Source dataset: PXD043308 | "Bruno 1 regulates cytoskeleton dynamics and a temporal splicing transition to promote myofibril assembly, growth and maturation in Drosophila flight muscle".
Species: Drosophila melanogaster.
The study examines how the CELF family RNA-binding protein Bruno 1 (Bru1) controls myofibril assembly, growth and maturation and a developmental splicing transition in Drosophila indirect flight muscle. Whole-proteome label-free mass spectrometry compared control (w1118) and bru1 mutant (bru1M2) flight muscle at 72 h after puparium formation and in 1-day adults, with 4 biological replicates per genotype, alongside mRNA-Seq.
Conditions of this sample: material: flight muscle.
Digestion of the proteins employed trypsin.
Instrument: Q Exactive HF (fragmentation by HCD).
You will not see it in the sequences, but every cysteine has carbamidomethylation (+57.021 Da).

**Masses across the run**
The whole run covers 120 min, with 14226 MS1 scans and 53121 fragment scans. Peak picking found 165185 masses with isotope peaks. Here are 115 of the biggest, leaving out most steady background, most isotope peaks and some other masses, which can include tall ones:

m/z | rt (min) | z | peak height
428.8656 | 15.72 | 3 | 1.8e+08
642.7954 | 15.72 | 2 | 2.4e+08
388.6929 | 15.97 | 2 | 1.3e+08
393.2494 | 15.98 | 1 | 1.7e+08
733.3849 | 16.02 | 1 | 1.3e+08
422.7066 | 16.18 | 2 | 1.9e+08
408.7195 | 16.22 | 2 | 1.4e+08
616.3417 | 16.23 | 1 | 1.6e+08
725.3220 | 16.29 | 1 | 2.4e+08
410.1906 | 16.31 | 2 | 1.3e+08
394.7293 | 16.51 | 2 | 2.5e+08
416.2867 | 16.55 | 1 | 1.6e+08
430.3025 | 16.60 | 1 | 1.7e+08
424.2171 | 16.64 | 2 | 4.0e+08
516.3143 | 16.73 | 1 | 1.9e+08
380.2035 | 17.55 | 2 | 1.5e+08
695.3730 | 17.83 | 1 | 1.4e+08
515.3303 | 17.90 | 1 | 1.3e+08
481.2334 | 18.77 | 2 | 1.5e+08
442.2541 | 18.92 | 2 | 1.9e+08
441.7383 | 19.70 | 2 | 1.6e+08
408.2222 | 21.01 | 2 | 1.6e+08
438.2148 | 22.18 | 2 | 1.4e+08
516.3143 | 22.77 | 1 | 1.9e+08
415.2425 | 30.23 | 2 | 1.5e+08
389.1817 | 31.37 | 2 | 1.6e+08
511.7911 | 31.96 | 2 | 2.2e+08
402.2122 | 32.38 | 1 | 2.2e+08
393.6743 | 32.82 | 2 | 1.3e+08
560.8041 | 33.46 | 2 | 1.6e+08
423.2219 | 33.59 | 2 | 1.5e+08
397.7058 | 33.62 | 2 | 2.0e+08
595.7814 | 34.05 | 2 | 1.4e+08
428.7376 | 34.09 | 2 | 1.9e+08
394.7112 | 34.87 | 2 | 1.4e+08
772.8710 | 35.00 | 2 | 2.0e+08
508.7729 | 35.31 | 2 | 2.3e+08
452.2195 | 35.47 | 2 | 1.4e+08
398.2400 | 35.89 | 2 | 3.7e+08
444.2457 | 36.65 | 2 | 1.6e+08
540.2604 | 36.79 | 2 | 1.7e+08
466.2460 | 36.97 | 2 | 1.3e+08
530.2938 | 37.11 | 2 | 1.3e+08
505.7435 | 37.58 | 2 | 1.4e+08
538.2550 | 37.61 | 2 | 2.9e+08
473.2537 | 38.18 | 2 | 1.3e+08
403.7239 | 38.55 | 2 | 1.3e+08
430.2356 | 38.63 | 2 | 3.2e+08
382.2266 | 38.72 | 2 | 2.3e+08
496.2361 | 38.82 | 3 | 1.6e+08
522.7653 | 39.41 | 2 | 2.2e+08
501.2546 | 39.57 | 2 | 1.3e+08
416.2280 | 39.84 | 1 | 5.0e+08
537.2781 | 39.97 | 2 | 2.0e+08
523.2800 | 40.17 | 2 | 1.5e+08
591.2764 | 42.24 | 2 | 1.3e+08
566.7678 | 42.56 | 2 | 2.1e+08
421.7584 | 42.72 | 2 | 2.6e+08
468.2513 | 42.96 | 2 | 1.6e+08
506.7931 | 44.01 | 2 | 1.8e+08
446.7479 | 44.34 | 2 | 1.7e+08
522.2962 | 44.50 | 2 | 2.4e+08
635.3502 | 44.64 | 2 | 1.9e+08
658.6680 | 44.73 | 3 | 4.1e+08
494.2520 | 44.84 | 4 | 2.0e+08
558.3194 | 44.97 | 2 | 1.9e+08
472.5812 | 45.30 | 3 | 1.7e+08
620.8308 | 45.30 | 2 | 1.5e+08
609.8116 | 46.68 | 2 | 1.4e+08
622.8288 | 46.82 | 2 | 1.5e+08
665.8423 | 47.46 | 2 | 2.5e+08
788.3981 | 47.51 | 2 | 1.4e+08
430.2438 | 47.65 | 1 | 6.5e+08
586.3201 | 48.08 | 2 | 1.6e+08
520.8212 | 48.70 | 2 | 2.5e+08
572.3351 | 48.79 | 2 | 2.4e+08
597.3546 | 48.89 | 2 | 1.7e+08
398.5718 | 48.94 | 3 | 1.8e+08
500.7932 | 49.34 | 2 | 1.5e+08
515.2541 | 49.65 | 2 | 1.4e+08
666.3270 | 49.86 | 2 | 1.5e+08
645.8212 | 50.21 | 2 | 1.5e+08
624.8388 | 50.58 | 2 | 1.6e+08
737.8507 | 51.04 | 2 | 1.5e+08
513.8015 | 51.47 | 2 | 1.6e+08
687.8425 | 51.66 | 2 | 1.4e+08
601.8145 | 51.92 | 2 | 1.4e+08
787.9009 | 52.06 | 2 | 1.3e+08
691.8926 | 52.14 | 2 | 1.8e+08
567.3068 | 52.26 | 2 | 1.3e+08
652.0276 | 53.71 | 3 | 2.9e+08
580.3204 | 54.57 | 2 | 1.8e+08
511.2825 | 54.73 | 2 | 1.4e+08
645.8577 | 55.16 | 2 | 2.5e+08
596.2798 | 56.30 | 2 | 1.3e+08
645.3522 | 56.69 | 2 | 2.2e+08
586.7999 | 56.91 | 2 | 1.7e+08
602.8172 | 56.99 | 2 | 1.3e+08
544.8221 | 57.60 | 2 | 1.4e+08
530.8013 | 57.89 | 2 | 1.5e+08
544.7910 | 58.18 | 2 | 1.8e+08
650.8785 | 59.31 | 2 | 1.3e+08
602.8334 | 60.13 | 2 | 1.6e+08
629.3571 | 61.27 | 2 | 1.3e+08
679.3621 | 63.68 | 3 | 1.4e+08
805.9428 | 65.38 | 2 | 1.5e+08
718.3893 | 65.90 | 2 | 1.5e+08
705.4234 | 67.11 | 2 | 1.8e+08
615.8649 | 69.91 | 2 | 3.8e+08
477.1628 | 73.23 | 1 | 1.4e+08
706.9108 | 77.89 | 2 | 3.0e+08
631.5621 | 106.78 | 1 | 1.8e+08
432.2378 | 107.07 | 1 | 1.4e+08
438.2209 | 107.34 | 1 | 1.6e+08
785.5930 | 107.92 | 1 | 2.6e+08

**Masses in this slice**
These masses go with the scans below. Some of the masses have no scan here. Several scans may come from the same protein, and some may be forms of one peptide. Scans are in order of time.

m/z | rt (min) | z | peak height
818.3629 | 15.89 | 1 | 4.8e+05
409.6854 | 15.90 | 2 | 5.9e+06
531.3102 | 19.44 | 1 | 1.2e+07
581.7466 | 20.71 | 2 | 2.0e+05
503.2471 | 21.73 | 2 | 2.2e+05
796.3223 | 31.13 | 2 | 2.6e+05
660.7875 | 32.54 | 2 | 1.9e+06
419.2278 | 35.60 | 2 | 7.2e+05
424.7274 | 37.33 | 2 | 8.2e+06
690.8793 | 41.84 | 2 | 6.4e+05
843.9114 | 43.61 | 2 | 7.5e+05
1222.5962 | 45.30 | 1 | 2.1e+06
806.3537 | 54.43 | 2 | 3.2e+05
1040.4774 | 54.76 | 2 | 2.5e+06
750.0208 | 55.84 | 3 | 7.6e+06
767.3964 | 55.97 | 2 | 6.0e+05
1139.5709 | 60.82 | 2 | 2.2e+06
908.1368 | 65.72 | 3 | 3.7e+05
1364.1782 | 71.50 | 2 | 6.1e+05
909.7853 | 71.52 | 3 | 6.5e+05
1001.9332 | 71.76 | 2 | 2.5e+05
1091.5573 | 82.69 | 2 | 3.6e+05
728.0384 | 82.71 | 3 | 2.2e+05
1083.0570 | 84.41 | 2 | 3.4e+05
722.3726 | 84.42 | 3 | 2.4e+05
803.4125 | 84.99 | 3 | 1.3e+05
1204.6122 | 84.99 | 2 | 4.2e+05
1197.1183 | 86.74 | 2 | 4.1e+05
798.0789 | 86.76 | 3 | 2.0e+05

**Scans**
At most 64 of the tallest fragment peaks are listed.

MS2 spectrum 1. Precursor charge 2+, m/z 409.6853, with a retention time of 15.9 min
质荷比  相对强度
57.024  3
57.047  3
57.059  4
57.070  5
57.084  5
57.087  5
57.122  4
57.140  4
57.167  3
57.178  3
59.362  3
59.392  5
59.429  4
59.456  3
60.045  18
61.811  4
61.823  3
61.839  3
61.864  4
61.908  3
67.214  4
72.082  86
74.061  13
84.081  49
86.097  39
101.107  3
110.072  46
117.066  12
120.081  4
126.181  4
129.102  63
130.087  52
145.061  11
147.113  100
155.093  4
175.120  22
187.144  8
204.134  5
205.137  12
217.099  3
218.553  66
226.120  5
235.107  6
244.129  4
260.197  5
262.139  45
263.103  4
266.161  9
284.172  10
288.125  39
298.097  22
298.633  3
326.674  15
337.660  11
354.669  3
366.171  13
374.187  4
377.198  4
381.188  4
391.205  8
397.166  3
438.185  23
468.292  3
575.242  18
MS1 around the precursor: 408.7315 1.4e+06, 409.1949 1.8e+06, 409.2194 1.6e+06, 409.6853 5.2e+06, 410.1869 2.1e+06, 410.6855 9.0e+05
Annotation: 147.113 y1, 438.185 y3, 575.242 y4, 288.125 y4²⁺, 337.660 y5²⁺, 366.171 y6²⁺, 145.061 b2, 244.129 b3, 381.188 b4, 129.102 y1-H2O, 130.087 y1-NH3, 226.120 b3-H2O, 60.045 a1, 117.066 a2, 298.097 int HC, 397.166 int VHC, 72.082 imm. V, 84.081 imm. K-NH3, 101.107 imm. K, 110.072 imm. H
Peptide call: SGVHCMK
Conf.: 99%
Other contenders: none
From: Profilin (chic, P25843)

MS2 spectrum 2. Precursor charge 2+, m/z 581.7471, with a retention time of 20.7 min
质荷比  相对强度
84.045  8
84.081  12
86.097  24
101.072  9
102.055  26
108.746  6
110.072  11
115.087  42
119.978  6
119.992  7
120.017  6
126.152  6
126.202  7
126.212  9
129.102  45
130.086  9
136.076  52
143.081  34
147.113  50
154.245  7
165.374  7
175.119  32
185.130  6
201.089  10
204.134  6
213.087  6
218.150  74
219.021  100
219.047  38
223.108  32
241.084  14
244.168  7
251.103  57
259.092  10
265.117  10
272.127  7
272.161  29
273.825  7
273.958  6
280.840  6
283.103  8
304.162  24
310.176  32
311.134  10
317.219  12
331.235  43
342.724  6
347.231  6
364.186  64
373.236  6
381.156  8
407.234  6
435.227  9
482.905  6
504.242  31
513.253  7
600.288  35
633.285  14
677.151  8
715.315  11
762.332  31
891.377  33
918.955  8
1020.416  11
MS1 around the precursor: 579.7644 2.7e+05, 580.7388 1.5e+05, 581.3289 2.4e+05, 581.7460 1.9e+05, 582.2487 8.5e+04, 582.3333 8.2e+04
Annotation: 175.119 y1, 304.162 y2, 504.242 y4, 633.285 y5, 762.332 y6, 891.377 y7, 1020.416 y8, 143.081 b2, 272.127 b3, 115.087 a2, 84.045 imm. E-H2O, 102.055 imm. E
Peptide call: AAEEEEAEER
Conf.: 99%
Other contenders: none
From: Without children, isoform B (woc, A8JRE3)

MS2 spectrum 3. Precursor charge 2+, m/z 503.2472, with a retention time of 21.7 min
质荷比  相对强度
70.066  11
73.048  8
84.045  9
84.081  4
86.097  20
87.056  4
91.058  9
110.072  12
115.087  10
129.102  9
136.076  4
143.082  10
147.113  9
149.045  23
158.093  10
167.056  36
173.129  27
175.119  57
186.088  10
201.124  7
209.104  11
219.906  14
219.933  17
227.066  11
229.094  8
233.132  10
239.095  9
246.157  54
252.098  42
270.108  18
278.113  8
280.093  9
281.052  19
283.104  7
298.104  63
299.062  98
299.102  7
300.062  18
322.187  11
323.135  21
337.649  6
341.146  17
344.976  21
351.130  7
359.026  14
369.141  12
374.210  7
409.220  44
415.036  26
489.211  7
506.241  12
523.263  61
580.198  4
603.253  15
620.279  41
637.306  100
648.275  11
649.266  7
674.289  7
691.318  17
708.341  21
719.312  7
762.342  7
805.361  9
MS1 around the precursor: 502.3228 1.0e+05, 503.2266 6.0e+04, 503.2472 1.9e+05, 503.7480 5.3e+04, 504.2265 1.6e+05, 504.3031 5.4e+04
Annotation: 175.119 y1, 246.157 y2, 805.361 y7, 201.124 b2, 158.093 y1-NH3, 173.129 a2, 84.045 imm. E-H2O
Peptide call: TVEEAETAR
Conf.: 90%
Other contenders: none
From: Without children, isoform B (woc, A8JRE3)

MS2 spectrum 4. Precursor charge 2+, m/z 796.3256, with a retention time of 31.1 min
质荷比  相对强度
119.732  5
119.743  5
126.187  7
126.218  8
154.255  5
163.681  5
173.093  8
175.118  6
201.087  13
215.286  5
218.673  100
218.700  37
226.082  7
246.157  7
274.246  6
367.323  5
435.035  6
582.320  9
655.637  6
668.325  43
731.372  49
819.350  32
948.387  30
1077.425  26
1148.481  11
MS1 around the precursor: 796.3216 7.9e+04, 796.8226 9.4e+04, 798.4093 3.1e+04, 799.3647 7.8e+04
Annotation: 175.118 y1, 246.157 y2, 819.350 y7, 948.387 y8, 1077.425 y9, 1148.481 y10, 201.087 b2, 173.093 a2
Peptide call: AEENAEEGEEEEAR
Conf.: 99%
Other contenders: none
From: Without children, isoform B (woc, A8JRE3)

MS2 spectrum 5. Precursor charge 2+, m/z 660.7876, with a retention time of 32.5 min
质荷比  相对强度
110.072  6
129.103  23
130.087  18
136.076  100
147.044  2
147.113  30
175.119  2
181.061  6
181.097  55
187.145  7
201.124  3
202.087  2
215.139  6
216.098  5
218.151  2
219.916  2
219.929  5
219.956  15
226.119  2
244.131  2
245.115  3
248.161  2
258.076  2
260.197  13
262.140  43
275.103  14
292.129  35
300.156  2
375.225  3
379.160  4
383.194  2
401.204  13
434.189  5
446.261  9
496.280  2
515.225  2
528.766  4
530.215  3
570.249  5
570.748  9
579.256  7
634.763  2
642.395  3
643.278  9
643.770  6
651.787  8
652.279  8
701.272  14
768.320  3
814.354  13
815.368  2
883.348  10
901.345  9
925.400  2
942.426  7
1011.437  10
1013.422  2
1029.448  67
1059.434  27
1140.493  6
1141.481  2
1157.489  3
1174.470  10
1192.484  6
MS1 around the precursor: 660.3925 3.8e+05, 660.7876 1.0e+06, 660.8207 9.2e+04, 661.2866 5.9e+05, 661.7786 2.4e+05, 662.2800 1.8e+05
Annotation: none made
Peptide call: none found

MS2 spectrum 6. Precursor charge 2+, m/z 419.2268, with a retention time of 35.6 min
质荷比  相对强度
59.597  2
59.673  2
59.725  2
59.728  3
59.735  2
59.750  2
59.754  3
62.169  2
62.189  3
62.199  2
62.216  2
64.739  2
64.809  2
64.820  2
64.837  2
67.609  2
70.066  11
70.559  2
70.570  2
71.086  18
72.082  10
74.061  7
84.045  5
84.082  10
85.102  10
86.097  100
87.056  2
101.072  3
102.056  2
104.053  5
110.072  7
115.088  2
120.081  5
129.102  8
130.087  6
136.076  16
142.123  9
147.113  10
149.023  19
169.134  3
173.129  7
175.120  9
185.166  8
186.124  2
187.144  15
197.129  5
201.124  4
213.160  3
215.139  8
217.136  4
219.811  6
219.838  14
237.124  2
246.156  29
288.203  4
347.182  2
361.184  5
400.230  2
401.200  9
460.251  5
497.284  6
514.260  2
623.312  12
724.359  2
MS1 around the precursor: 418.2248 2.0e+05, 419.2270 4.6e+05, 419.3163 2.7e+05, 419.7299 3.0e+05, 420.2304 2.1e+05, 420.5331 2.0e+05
Annotation: 175.120 y1, 246.156 y2, 361.184 y3, 460.251 y4, 623.312 y5, 724.359 y6, 215.139 b2, 197.129 b2-H2O, 187.144 a2, 72.082 imm. V, 74.061 imm. T, 86.097 imm. L/I, 136.076 imm. Y
Peptide call: ITYVDAR
Conf.: 99%
Other contenders: none
From: Probable ribosome biogenesis protein RLP24 (RpL24-like, Q9VGN9)

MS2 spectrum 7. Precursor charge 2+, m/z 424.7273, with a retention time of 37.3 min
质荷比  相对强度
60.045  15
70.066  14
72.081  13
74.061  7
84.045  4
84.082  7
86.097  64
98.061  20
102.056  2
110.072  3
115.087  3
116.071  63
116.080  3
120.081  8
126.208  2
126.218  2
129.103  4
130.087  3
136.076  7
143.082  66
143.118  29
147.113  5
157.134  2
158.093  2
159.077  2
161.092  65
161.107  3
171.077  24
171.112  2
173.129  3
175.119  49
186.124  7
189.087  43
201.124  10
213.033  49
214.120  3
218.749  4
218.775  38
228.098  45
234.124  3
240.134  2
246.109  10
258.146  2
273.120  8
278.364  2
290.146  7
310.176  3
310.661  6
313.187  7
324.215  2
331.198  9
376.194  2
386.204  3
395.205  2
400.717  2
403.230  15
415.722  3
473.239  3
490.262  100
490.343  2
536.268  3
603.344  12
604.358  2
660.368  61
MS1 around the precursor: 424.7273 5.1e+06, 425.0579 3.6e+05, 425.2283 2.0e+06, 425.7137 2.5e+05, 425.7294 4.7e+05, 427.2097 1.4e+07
Annotation: 175.119 y1, 290.146 y2, 403.230 y3, 490.262 y4, 603.344 y5, 660.368 y6, 189.087 b2, 246.109 b3, 158.093 y1-NH3, 273.120 y2-NH3, 386.204 y3-NH3, 473.239 y4-NH3, 171.077 b2-H2O, 228.098 b3-H2O, 60.045 a1, 161.092 a2, 415.722 p-H2O²⁺, 143.118 int GI-CO, 159.077 int TG, 171.112 int GI, 173.129 int IS-CO, 201.124 int IS, 240.134 int GIS-H2O, 258.146 int GIS, 74.061 imm. T, 86.097 imm. L/I
Peptide call: STGISLDR
Conf.: 99%
Other contenders: none
From: Cytochrome c oxidase subunit 1 (mt:CoI, P00399)

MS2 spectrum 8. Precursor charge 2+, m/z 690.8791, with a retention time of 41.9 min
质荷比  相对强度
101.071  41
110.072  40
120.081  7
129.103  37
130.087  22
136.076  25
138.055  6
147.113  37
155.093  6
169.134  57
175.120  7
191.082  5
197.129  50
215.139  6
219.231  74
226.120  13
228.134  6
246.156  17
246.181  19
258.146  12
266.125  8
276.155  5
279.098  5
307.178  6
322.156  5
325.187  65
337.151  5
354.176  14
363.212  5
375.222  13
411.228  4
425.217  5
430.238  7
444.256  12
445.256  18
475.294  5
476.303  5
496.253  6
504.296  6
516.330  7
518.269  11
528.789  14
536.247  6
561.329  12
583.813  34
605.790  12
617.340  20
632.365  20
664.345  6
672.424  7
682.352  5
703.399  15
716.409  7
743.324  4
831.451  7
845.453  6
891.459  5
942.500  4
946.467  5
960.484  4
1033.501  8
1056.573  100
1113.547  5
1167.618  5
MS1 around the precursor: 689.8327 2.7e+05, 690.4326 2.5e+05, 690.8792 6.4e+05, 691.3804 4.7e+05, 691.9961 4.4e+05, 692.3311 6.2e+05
Annotation: 147.113 y1, 276.155 y2, 375.222 y3, 561.329 y5, 632.365 y6, 703.399 y7, 831.451 y8, 1056.573 y10, 528.789 y10²⁺, 197.129 b2, 325.187 b3, 129.103 y1-H2O, 130.087 y1-NH3, 258.146 y2-H2O, 942.500 y9-NH3, 583.813 y11-H2O²⁺, 307.178 b3-H2O, 169.134 a2, 226.120 int QP, 228.134 int VQ, 354.176 int QPQ, 425.217 int PQQA, 496.253 int PQQAA, 101.071 imm. Q
Peptide call: PVQPQQAASVVEK
Conf.: 99%
Other contenders: none
From: Profilin (chic, P25843)

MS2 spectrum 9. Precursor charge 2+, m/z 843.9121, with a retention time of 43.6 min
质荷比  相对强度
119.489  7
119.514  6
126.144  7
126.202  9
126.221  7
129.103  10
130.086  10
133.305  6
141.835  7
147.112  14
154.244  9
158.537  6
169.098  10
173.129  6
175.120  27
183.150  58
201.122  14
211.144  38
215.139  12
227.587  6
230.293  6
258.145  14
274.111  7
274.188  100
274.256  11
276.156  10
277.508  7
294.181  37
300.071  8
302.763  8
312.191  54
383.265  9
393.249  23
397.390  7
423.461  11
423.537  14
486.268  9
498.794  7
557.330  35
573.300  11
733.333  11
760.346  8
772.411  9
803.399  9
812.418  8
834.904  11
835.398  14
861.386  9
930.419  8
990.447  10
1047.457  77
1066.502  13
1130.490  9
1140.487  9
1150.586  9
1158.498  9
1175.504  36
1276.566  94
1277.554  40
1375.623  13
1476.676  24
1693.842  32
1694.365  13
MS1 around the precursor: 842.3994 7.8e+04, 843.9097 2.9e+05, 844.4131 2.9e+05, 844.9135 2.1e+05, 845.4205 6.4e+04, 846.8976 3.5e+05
Annotation: 175.120 y1, 274.188 y2, 486.268 y4, 573.300 y5, 733.333 y6, 861.386 y7, 990.447 y8, 1047.457 y9, 1175.504 y10, 1276.566 y11, 1375.623 y12, 1476.676 y13, 211.144 b2, 312.191 b3, 1158.498 y10-NH3, 294.181 b3-H2O, 393.249 b4-H2O, 183.150 a2, 834.904 p-H2O²⁺, 835.398 p-NH3²⁺, 173.129 int TV-CO, 201.122 int TV, 215.139 int LT
Peptide call: PLTVTQGEQCSPDVR
Conf.: 99%
Other contenders: none
From: Without children, isoform B (woc, A8JRE3)

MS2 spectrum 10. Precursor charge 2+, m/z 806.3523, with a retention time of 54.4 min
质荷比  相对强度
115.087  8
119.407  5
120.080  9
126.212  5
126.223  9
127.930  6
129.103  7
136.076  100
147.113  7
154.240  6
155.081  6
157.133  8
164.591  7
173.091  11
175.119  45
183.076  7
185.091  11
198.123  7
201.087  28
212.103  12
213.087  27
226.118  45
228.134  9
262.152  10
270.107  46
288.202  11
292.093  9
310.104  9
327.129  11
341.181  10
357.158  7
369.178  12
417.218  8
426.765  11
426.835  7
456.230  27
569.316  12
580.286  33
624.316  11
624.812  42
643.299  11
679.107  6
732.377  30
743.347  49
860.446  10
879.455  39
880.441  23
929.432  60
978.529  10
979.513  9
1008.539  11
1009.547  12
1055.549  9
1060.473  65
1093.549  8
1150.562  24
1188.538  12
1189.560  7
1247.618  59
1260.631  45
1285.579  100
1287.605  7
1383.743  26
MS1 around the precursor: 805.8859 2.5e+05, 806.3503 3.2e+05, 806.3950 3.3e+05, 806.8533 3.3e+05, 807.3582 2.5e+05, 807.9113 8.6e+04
Annotation: 175.119 y1, 417.218 y3, 580.286 y4, 743.347 y5, 929.432 y6, 1060.473 y7, 1188.538 y8, 1285.579 y9, 643.299 y9²⁺, 213.087 b2, 327.129 b3, 310.104 b3-NH3, 185.091 a2, 198.123 int PQ-CO, 212.103 int PN, 226.118 int PQ, 357.158 int PQM, 136.076 imm. Y
Peptide call: DPNPQMWYYNQR
Conf.: 99%
Other contenders: none
From: FI14528p (CG42713-RA, F2FB83)

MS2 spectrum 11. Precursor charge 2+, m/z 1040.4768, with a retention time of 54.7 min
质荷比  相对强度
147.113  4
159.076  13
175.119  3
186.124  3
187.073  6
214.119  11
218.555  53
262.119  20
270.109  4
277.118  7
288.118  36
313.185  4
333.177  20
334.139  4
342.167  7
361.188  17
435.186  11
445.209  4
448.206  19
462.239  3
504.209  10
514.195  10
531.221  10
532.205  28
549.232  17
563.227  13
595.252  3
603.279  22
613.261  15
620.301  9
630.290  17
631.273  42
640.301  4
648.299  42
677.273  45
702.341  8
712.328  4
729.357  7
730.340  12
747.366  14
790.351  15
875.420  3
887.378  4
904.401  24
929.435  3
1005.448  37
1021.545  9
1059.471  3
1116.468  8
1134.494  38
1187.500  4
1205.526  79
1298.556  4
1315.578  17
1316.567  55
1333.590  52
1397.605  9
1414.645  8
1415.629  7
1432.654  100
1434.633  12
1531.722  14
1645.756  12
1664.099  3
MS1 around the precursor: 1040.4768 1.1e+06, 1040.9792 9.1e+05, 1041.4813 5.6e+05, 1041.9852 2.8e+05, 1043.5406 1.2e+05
Annotation: 147.113 y1, 333.177 y3, 448.206 y4, 563.227 y5, 677.273 y6, 790.351 y7, 904.401 y8, 1005.448 y9, 1134.494 y10, 1205.526 y11, 1333.590 y12, 1432.654 y13, 1531.722 y14, 1645.756 y15, 159.076 b2, 288.118 b3, 435.186 b4, 549.232 b5, 648.299 b6, 747.366 b7, 875.420 b8, 887.378 y8-NH3, 1315.578 y12-H2O, 1316.567 y12-NH3, 1414.645 y13-H2O, 1415.629 y13-NH3, 270.109 b3-H2O, 531.221 b5-H2O, 532.205 b5-NH3, 630.290 b6-H2O, 631.273 b6-NH3, 729.357 b7-H2O, 730.340 b7-NH3, 929.435 b9-NH3, 620.301 a6, 186.124 int NV-CO, 187.073 int GE, 214.119 int NV, 262.119 int FN, 277.118 int EF, 313.185 int NVV, 334.139 int GEF, 361.188 int FNV
Peptide call: TGEFNVVQAETNINDDGEK
Conf.: 99%
Other contenders: none
From: GEO09167p1 (Nph, Q9VAC4)

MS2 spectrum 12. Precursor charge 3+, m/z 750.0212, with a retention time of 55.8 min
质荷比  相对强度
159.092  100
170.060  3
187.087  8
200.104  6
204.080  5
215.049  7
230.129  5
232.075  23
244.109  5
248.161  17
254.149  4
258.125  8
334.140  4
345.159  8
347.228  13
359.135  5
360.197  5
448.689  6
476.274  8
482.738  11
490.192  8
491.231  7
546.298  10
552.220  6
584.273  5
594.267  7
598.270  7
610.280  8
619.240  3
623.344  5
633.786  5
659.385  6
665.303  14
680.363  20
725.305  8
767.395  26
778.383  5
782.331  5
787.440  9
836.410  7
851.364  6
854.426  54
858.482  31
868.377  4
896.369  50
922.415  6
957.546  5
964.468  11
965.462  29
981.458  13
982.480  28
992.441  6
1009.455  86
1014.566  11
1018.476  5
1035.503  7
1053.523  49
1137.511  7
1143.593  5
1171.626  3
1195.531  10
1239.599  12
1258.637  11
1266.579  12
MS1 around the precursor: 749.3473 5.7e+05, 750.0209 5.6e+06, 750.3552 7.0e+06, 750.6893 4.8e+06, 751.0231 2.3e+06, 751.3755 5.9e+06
Annotation: 248.161 y2, 347.228 y3, 476.274 y4, 623.344 y5, 680.363 y6, 767.395 y7, 854.426 y8, 982.480 y9, 1053.523 y10, 1239.599 y11, 232.075 b2, 345.159 b3, 610.280 b6, 725.305 b7, 782.331 b8, 896.369 b9, 448.689 b9²⁺, 1009.455 b10, 1195.531 b11, 598.270 b11²⁺, 1266.579 b12, 633.786 b12²⁺, 230.129 y4-NH3²⁺, 836.410 y8-H2O, 964.468 y9-H2O, 965.462 y9-NH3, 482.738 y9-H2O²⁺, 1035.503 y10-H2O, 204.080 a2, 868.377 a9, 981.458 a10, 200.104 int AQ, 258.125 int WA, 334.140 int GFE, 159.092 imm. W
Peptide call: ACIAGHDGNIWAQSSGFEVTK
Conf.: 99%
Other contenders: none
From: Profilin (chic, P25843)

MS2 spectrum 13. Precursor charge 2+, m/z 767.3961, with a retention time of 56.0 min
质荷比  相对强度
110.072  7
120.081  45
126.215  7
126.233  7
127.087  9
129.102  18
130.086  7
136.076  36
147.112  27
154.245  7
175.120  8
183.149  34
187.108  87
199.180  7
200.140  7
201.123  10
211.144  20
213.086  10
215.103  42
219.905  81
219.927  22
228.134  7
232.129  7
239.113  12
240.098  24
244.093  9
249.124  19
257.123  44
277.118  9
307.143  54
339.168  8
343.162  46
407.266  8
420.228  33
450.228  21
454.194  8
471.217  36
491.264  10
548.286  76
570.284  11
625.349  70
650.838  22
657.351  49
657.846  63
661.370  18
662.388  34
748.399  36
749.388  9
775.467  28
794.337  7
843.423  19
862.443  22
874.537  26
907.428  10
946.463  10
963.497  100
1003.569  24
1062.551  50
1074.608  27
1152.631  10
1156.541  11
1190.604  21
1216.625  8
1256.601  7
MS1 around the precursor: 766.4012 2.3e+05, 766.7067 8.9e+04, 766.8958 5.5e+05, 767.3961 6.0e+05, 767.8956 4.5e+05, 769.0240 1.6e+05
Annotation: 175.120 y1, 450.228 y4, 662.388 y6, 775.467 y7, 874.537 y8, 1003.569 y9, 1074.608 y10, 650.838 y12-NH3²⁺
Peptide call: SENEAEVLLVTSSR
Conf.: 90%
Other contenders: none
From: diphosphoinositol-polyphosphate diphosphatase (Aps, Q7JVG2)

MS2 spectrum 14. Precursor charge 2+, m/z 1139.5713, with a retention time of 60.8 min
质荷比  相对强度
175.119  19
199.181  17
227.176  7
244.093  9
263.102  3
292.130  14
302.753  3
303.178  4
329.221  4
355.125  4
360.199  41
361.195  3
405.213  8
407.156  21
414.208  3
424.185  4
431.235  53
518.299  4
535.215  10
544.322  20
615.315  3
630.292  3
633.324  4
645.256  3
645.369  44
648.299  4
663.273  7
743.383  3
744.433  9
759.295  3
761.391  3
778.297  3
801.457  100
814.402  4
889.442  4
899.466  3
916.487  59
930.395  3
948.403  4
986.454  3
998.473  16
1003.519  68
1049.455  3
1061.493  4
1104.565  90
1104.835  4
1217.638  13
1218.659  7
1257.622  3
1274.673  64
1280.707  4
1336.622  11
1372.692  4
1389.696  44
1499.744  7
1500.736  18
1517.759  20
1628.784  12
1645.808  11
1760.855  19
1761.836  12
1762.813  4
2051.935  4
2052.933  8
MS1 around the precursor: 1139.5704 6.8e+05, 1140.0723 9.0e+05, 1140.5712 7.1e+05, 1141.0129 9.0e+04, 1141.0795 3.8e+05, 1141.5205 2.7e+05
Annotation: 175.119 y1, 303.178 y2, 360.199 y3, 431.235 y4, 544.322 y5, 645.369 y6, 744.433 y7, 801.457 y8, 916.487 y9, 1003.519 y10, 1104.565 y11, 1217.638 y12, 1274.673 y13, 1389.696 y14, 1517.759 y15, 1645.808 y16, 1760.855 y17, 227.176 b2, 518.299 b5, 633.324 b6, 761.391 b7, 889.442 b8, 1061.493 b10, 414.208 y4-NH3, 899.466 y9-NH3, 1499.744 y15-H2O, 1500.736 y15-NH3, 1628.784 y16-NH3, 814.402 y16-H2O²⁺, 615.315 b6-H2O, 986.454 b9-H2O, 1257.622 b12-H2O, 199.181 a2, 244.093 int DQ, 263.102 int FD, 292.130 int SGF, 405.213 int ISGF, 407.156 int SGFD
Peptide call: LISGFDQQDGLTSN(+0.98)GVTLAGQR
Conf.: 99%
Other contenders: none
From: Profilin (chic, P25843)

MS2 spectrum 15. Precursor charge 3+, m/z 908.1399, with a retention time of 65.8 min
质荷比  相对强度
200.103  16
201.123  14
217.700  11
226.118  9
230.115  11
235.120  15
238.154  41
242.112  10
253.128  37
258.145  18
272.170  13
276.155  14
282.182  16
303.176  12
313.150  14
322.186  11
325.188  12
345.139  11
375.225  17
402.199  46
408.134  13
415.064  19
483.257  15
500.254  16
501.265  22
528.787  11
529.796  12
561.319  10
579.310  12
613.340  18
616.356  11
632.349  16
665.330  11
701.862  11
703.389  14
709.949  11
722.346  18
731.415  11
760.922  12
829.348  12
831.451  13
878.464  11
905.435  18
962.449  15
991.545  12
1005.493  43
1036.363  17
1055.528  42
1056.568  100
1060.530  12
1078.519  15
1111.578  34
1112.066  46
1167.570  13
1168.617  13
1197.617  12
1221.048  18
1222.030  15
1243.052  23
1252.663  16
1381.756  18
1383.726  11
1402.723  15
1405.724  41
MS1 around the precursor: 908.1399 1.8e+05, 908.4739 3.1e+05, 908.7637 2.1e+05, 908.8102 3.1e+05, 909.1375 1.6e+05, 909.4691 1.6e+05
Annotation: none made
Peptide call: not identified

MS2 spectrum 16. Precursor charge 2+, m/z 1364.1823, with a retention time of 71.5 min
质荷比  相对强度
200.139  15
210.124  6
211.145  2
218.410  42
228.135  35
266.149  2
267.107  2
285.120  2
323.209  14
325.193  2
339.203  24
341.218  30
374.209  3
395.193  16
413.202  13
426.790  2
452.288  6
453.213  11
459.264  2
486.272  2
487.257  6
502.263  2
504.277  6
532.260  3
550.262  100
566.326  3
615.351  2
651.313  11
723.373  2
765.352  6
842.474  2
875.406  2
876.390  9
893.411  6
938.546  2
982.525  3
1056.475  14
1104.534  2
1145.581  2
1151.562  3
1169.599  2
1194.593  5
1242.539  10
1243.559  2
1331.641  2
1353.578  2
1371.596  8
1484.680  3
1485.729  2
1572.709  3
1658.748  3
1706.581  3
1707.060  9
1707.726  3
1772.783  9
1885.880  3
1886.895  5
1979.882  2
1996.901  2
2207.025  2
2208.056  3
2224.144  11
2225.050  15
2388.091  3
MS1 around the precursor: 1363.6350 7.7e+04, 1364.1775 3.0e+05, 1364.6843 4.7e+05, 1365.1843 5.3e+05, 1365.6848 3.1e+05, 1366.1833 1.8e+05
Annotation: 285.120 y2, 453.213 y4, 550.262 y5, 651.313 y6, 765.352 y7, 893.411 y8, 1056.475 y9, 1371.596 y11, 1484.680 y12, 1658.748 y14, 1772.783 y15, 1885.880 y16, 228.135 b2, 341.218 b3, 504.277 b4, 842.474 b7, 267.107 y2-H2O, 875.406 y8-H2O, 876.390 y8-NH3, 1353.578 y11-H2O, 1996.901 y17-NH3, 2207.025 y19-NH3, 210.124 b2-H2O, 323.209 b3-H2O, 486.272 b4-H2O, 487.257 b4-NH3, 200.139 a2, 211.145 int PI, 266.149 int PPA, 339.203 int PIQ, 374.209 int IYP, 395.193 int PPAE, 452.288 int PIQL, 502.263 int YPIQ, 566.326 int PIQLN, 1886.895 y16 iso1
Peptide call: QVIYPIQLNSSIEWYQNTPPAEH
Conf.: 99%
Other contenders: none
From: Cytochrome c oxidase subunit 1 (mt:CoI, P00399)

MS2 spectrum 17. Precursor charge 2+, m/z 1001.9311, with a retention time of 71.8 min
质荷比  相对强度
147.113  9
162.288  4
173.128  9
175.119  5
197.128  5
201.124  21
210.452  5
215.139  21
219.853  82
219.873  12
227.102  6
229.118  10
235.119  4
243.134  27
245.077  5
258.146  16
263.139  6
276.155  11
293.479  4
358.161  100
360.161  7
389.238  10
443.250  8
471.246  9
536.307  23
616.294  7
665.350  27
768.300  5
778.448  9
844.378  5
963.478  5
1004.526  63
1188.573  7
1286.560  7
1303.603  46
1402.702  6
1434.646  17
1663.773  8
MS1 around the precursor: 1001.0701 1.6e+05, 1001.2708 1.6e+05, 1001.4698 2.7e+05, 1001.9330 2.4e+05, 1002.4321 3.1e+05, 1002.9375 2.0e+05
Annotation: none made
Peptide call: none found

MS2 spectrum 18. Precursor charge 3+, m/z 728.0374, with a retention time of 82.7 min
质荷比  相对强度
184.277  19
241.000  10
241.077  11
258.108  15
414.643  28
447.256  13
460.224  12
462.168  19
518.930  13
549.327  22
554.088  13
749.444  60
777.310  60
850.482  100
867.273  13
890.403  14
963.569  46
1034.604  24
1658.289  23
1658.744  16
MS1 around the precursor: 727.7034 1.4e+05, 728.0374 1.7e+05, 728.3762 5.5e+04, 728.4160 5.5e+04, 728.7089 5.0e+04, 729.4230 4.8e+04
Annotation: 549.327 y5, 749.444 y7, 850.482 y8, 963.569 y9, 1034.604 y10, 462.168 b4, 777.310 b7, 890.403 b8, 258.108 int QE
Peptide call: M(+15.99)EGQLSDLQEALTSITTSLK with an M+1 precursor
Conf.: 90%
Other contenders: none
From: Lectin type C (lectin-28C, Q9VLW1)

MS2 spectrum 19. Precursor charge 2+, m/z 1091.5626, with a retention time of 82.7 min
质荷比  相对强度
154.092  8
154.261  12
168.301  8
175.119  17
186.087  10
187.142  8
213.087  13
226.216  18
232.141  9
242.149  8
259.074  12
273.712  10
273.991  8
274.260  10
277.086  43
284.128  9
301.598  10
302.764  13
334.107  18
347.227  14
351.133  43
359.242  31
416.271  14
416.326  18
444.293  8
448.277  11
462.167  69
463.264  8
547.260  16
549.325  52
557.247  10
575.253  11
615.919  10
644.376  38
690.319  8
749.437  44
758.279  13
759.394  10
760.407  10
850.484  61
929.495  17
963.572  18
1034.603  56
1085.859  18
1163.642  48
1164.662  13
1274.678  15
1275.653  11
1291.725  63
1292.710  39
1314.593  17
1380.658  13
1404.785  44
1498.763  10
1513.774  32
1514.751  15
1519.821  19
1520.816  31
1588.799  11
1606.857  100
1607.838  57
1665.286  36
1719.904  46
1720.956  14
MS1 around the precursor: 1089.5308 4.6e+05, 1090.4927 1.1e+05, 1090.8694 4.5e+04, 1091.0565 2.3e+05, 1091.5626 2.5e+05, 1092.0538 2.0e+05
Annotation: 347.227 y3, 448.277 y4, 549.325 y5, 749.437 y7, 850.484 y8, 963.572 y9, 1034.603 y10, 1163.642 y11, 1291.725 y12, 1404.785 y13, 1519.821 y14, 760.407 y14²⁺, 1606.857 y15, 1719.904 y16, 277.086 b2, 334.107 b3, 462.167 b4, 575.253 b5, 1274.678 y12-NH3, 213.087 b2-CH4SO, 259.074 b2-H2O, 557.247 b5-H2O, 1314.593 b12-NH3, 186.087 int GQ, 242.149 int QL, 1520.816 y14 iso1
Peptide call: M(+15.99)EGQLSDLQEALTSITTSLK with an M+1 precursor
Conf.: 90%
Other contenders: none
From: Lectin type C (lectin-28C, Q9VLW1)

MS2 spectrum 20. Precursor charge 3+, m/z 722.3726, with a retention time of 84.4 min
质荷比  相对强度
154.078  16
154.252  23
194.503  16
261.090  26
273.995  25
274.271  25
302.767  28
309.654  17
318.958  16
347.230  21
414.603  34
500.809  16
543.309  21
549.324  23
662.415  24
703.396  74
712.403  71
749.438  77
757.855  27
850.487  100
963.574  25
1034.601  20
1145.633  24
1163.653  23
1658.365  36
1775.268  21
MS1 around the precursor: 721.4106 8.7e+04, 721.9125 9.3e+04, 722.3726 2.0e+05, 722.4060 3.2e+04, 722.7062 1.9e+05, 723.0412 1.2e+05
Annotation: 347.230 y3, 549.324 y5, 662.415 y6, 749.438 y7, 850.487 y8, 963.574 y9, 1034.601 y10, 1163.653 y11, 261.090 b2, 1145.633 y11-H2O
Peptide call: MEGQLSDLQEALTSITTSLK
Conf.: 90%
Other contenders: none
From: Lectin type C (lectin-28C, Q9VLW1)

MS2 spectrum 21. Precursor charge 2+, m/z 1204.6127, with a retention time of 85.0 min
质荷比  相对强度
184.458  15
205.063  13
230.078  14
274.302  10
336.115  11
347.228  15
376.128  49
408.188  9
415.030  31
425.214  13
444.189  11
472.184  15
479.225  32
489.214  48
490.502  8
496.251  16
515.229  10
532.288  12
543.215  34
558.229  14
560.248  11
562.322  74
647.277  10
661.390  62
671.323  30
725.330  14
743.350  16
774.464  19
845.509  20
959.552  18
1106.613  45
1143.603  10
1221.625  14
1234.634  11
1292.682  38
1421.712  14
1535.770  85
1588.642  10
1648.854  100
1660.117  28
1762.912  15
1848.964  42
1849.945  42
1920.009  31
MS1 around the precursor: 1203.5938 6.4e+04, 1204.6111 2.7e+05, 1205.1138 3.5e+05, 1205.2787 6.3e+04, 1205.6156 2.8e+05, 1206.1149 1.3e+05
Annotation: 347.228 y3, 562.322 y5, 661.390 y6, 774.464 y7, 845.509 y8, 959.552 y9, 1106.613 y10, 1292.682 y12, 1421.712 y13, 1535.770 y14, 1648.854 y15, 1848.964 y17, 1920.009 y18, 205.063 b2, 376.128 b4, 489.214 b5, 560.248 b6, 647.277 b7, 425.214 b5-CH4SO, 472.184 b5-NH3, 496.251 b6-CH4SO, 543.215 b6-NH3
Peptide call: M(+15.99)GGNLASIINEADFNAIVSQLSK
Conf.: 99%
Other contenders: none
From: Lectin type C (lectin-28C, Q9VLW1)

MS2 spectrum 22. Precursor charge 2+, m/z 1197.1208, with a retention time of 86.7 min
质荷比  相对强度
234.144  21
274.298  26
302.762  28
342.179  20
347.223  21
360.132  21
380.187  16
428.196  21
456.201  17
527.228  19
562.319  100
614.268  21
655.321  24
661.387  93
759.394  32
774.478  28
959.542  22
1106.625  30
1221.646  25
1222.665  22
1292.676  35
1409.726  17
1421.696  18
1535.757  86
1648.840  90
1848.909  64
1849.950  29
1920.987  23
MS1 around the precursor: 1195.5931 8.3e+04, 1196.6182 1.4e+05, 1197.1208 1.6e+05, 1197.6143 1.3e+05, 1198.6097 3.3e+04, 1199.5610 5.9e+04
Annotation: 234.144 y2, 347.223 y3, 562.319 y5, 661.387 y6, 774.478 y7, 959.542 y9, 1106.625 y10, 1221.646 y11, 1292.676 y12, 1535.757 y14, 1648.840 y15, 360.132 b4, 759.394 y14-H2O²⁺, 527.228 b6-NH3, 614.268 b7-NH3
Peptide call: MGGNLASIINEADFNAIVSQLSK with an M+1 precursor
Conf.: 98%
Other contenders: none
From: Lectin type C (lectin-28C, Q9VLW1)

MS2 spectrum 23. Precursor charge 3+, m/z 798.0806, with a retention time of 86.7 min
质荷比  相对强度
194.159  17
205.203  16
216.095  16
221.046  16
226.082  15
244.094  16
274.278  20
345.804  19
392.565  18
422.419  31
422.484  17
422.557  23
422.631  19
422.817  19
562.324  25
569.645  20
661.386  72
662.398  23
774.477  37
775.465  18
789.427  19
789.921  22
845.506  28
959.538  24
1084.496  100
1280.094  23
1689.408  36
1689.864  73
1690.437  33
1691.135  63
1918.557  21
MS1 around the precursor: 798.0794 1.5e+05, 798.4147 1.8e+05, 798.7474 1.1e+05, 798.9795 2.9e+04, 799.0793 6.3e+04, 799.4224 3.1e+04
Against scan 21, this peptide measures about 15.99 Da lighter. Shared peaks include scan 21's y5, y6, y7, y8 and y9.
Annotation: 562.324 y5, 661.386 y6, 774.477 y7, 845.506 y8, 959.538 y9
Peptide call: MGGNLASIINEADFNAIVSQLSK
Conf.: 60%
Other contenders: none
From: Lectin type C (lectin-28C, Q9VLW1), if the peptide is right

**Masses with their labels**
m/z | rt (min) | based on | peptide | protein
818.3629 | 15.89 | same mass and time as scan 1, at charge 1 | SGVHCMK | chic
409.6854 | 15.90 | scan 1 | SGVHCMK | chic
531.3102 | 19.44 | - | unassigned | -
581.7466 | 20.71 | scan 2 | AAEEEEAEER | woc
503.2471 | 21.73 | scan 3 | TVEEAETAR | woc
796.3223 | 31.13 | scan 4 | AEENAEEGEEEEAR | woc
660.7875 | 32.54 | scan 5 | unassigned | -
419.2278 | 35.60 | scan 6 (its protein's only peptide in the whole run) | ITYVDAR | RpL24-like (rests on one peptide)
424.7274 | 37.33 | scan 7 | STGISLDR | mt:CoI
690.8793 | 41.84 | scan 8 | PVQPQQAASVVEK | chic
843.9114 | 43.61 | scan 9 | PLTVTQGEQCSPDVR | woc
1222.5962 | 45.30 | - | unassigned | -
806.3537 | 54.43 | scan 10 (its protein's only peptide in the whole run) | DPNPQMWYYNQR | FI14528p (F2FB83) (rests on one peptide)
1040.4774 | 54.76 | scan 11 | TGEFNVVQAETNINDDGEK | Nph
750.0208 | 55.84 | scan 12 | ACIAGHDGNIWAQSSGFEVTK | chic
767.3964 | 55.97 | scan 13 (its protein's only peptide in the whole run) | SENEAEVLLVTSSR | Aps (rests on one peptide)
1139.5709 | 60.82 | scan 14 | LISGFDQQDGLTSN(+0.98)GVTLAGQR | chic
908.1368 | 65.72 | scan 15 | unassigned | -
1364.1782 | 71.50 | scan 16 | QVIYPIQLNSSIEWYQNTPPAEH | mt:CoI
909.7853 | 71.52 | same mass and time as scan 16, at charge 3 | QVIYPIQLNSSIEWYQNTPPAEH | mt:CoI
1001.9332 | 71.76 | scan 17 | unassigned | -
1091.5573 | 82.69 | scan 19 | M(+15.99)EGQLSDLQEALTSITTSLK with an M+1 precursor | lectin-28C
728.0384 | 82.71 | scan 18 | M(+15.99)EGQLSDLQEALTSITTSLK with an M+1 precursor | lectin-28C
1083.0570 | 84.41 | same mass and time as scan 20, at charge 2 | MEGQLSDLQEALTSITTSLK | lectin-28C
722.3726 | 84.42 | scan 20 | MEGQLSDLQEALTSITTSLK | lectin-28C
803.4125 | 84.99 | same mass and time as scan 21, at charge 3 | M(+15.99)GGNLASIINEADFNAIVSQLSK | lectin-28C
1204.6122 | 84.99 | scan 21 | M(+15.99)GGNLASIINEADFNAIVSQLSK | lectin-28C
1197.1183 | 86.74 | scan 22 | MGGNLASIINEADFNAIVSQLSK with an M+1 precursor | lectin-28C
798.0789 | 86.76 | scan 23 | MGGNLASIINEADFNAIVSQLSK (uncertain) | lectin-28C, if the peptide is right

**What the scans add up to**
- Scans 1, 8, 12 and 14: 4 peptides of Profilin (chic, P25843). These scans cover residues 20-40, 46-67, 85-91 and 104-116 of its 126 residues.
- Scans 2, 3, 4 and 9: 4 peptides of Without children, isoform B (woc, A8JRE3). These scans cover residues 319-328, 466-479, 627-635 and 1136-1150 of its 1703 residues.
- Scans 7 and 16: 2 peptides of Cytochrome c oxidase subunit 1 (mt:CoI, P00399). These scans cover residues 171-178 and 479-501 of its 511 residues.
- Scans 18, 19, 20, 21 and 22: 2 peptides of Lectin type C (lectin-28C, Q9VLW1). These scans cover residues 112-131 and 171-193 of its 265 residues. Scan 23 may belong here too.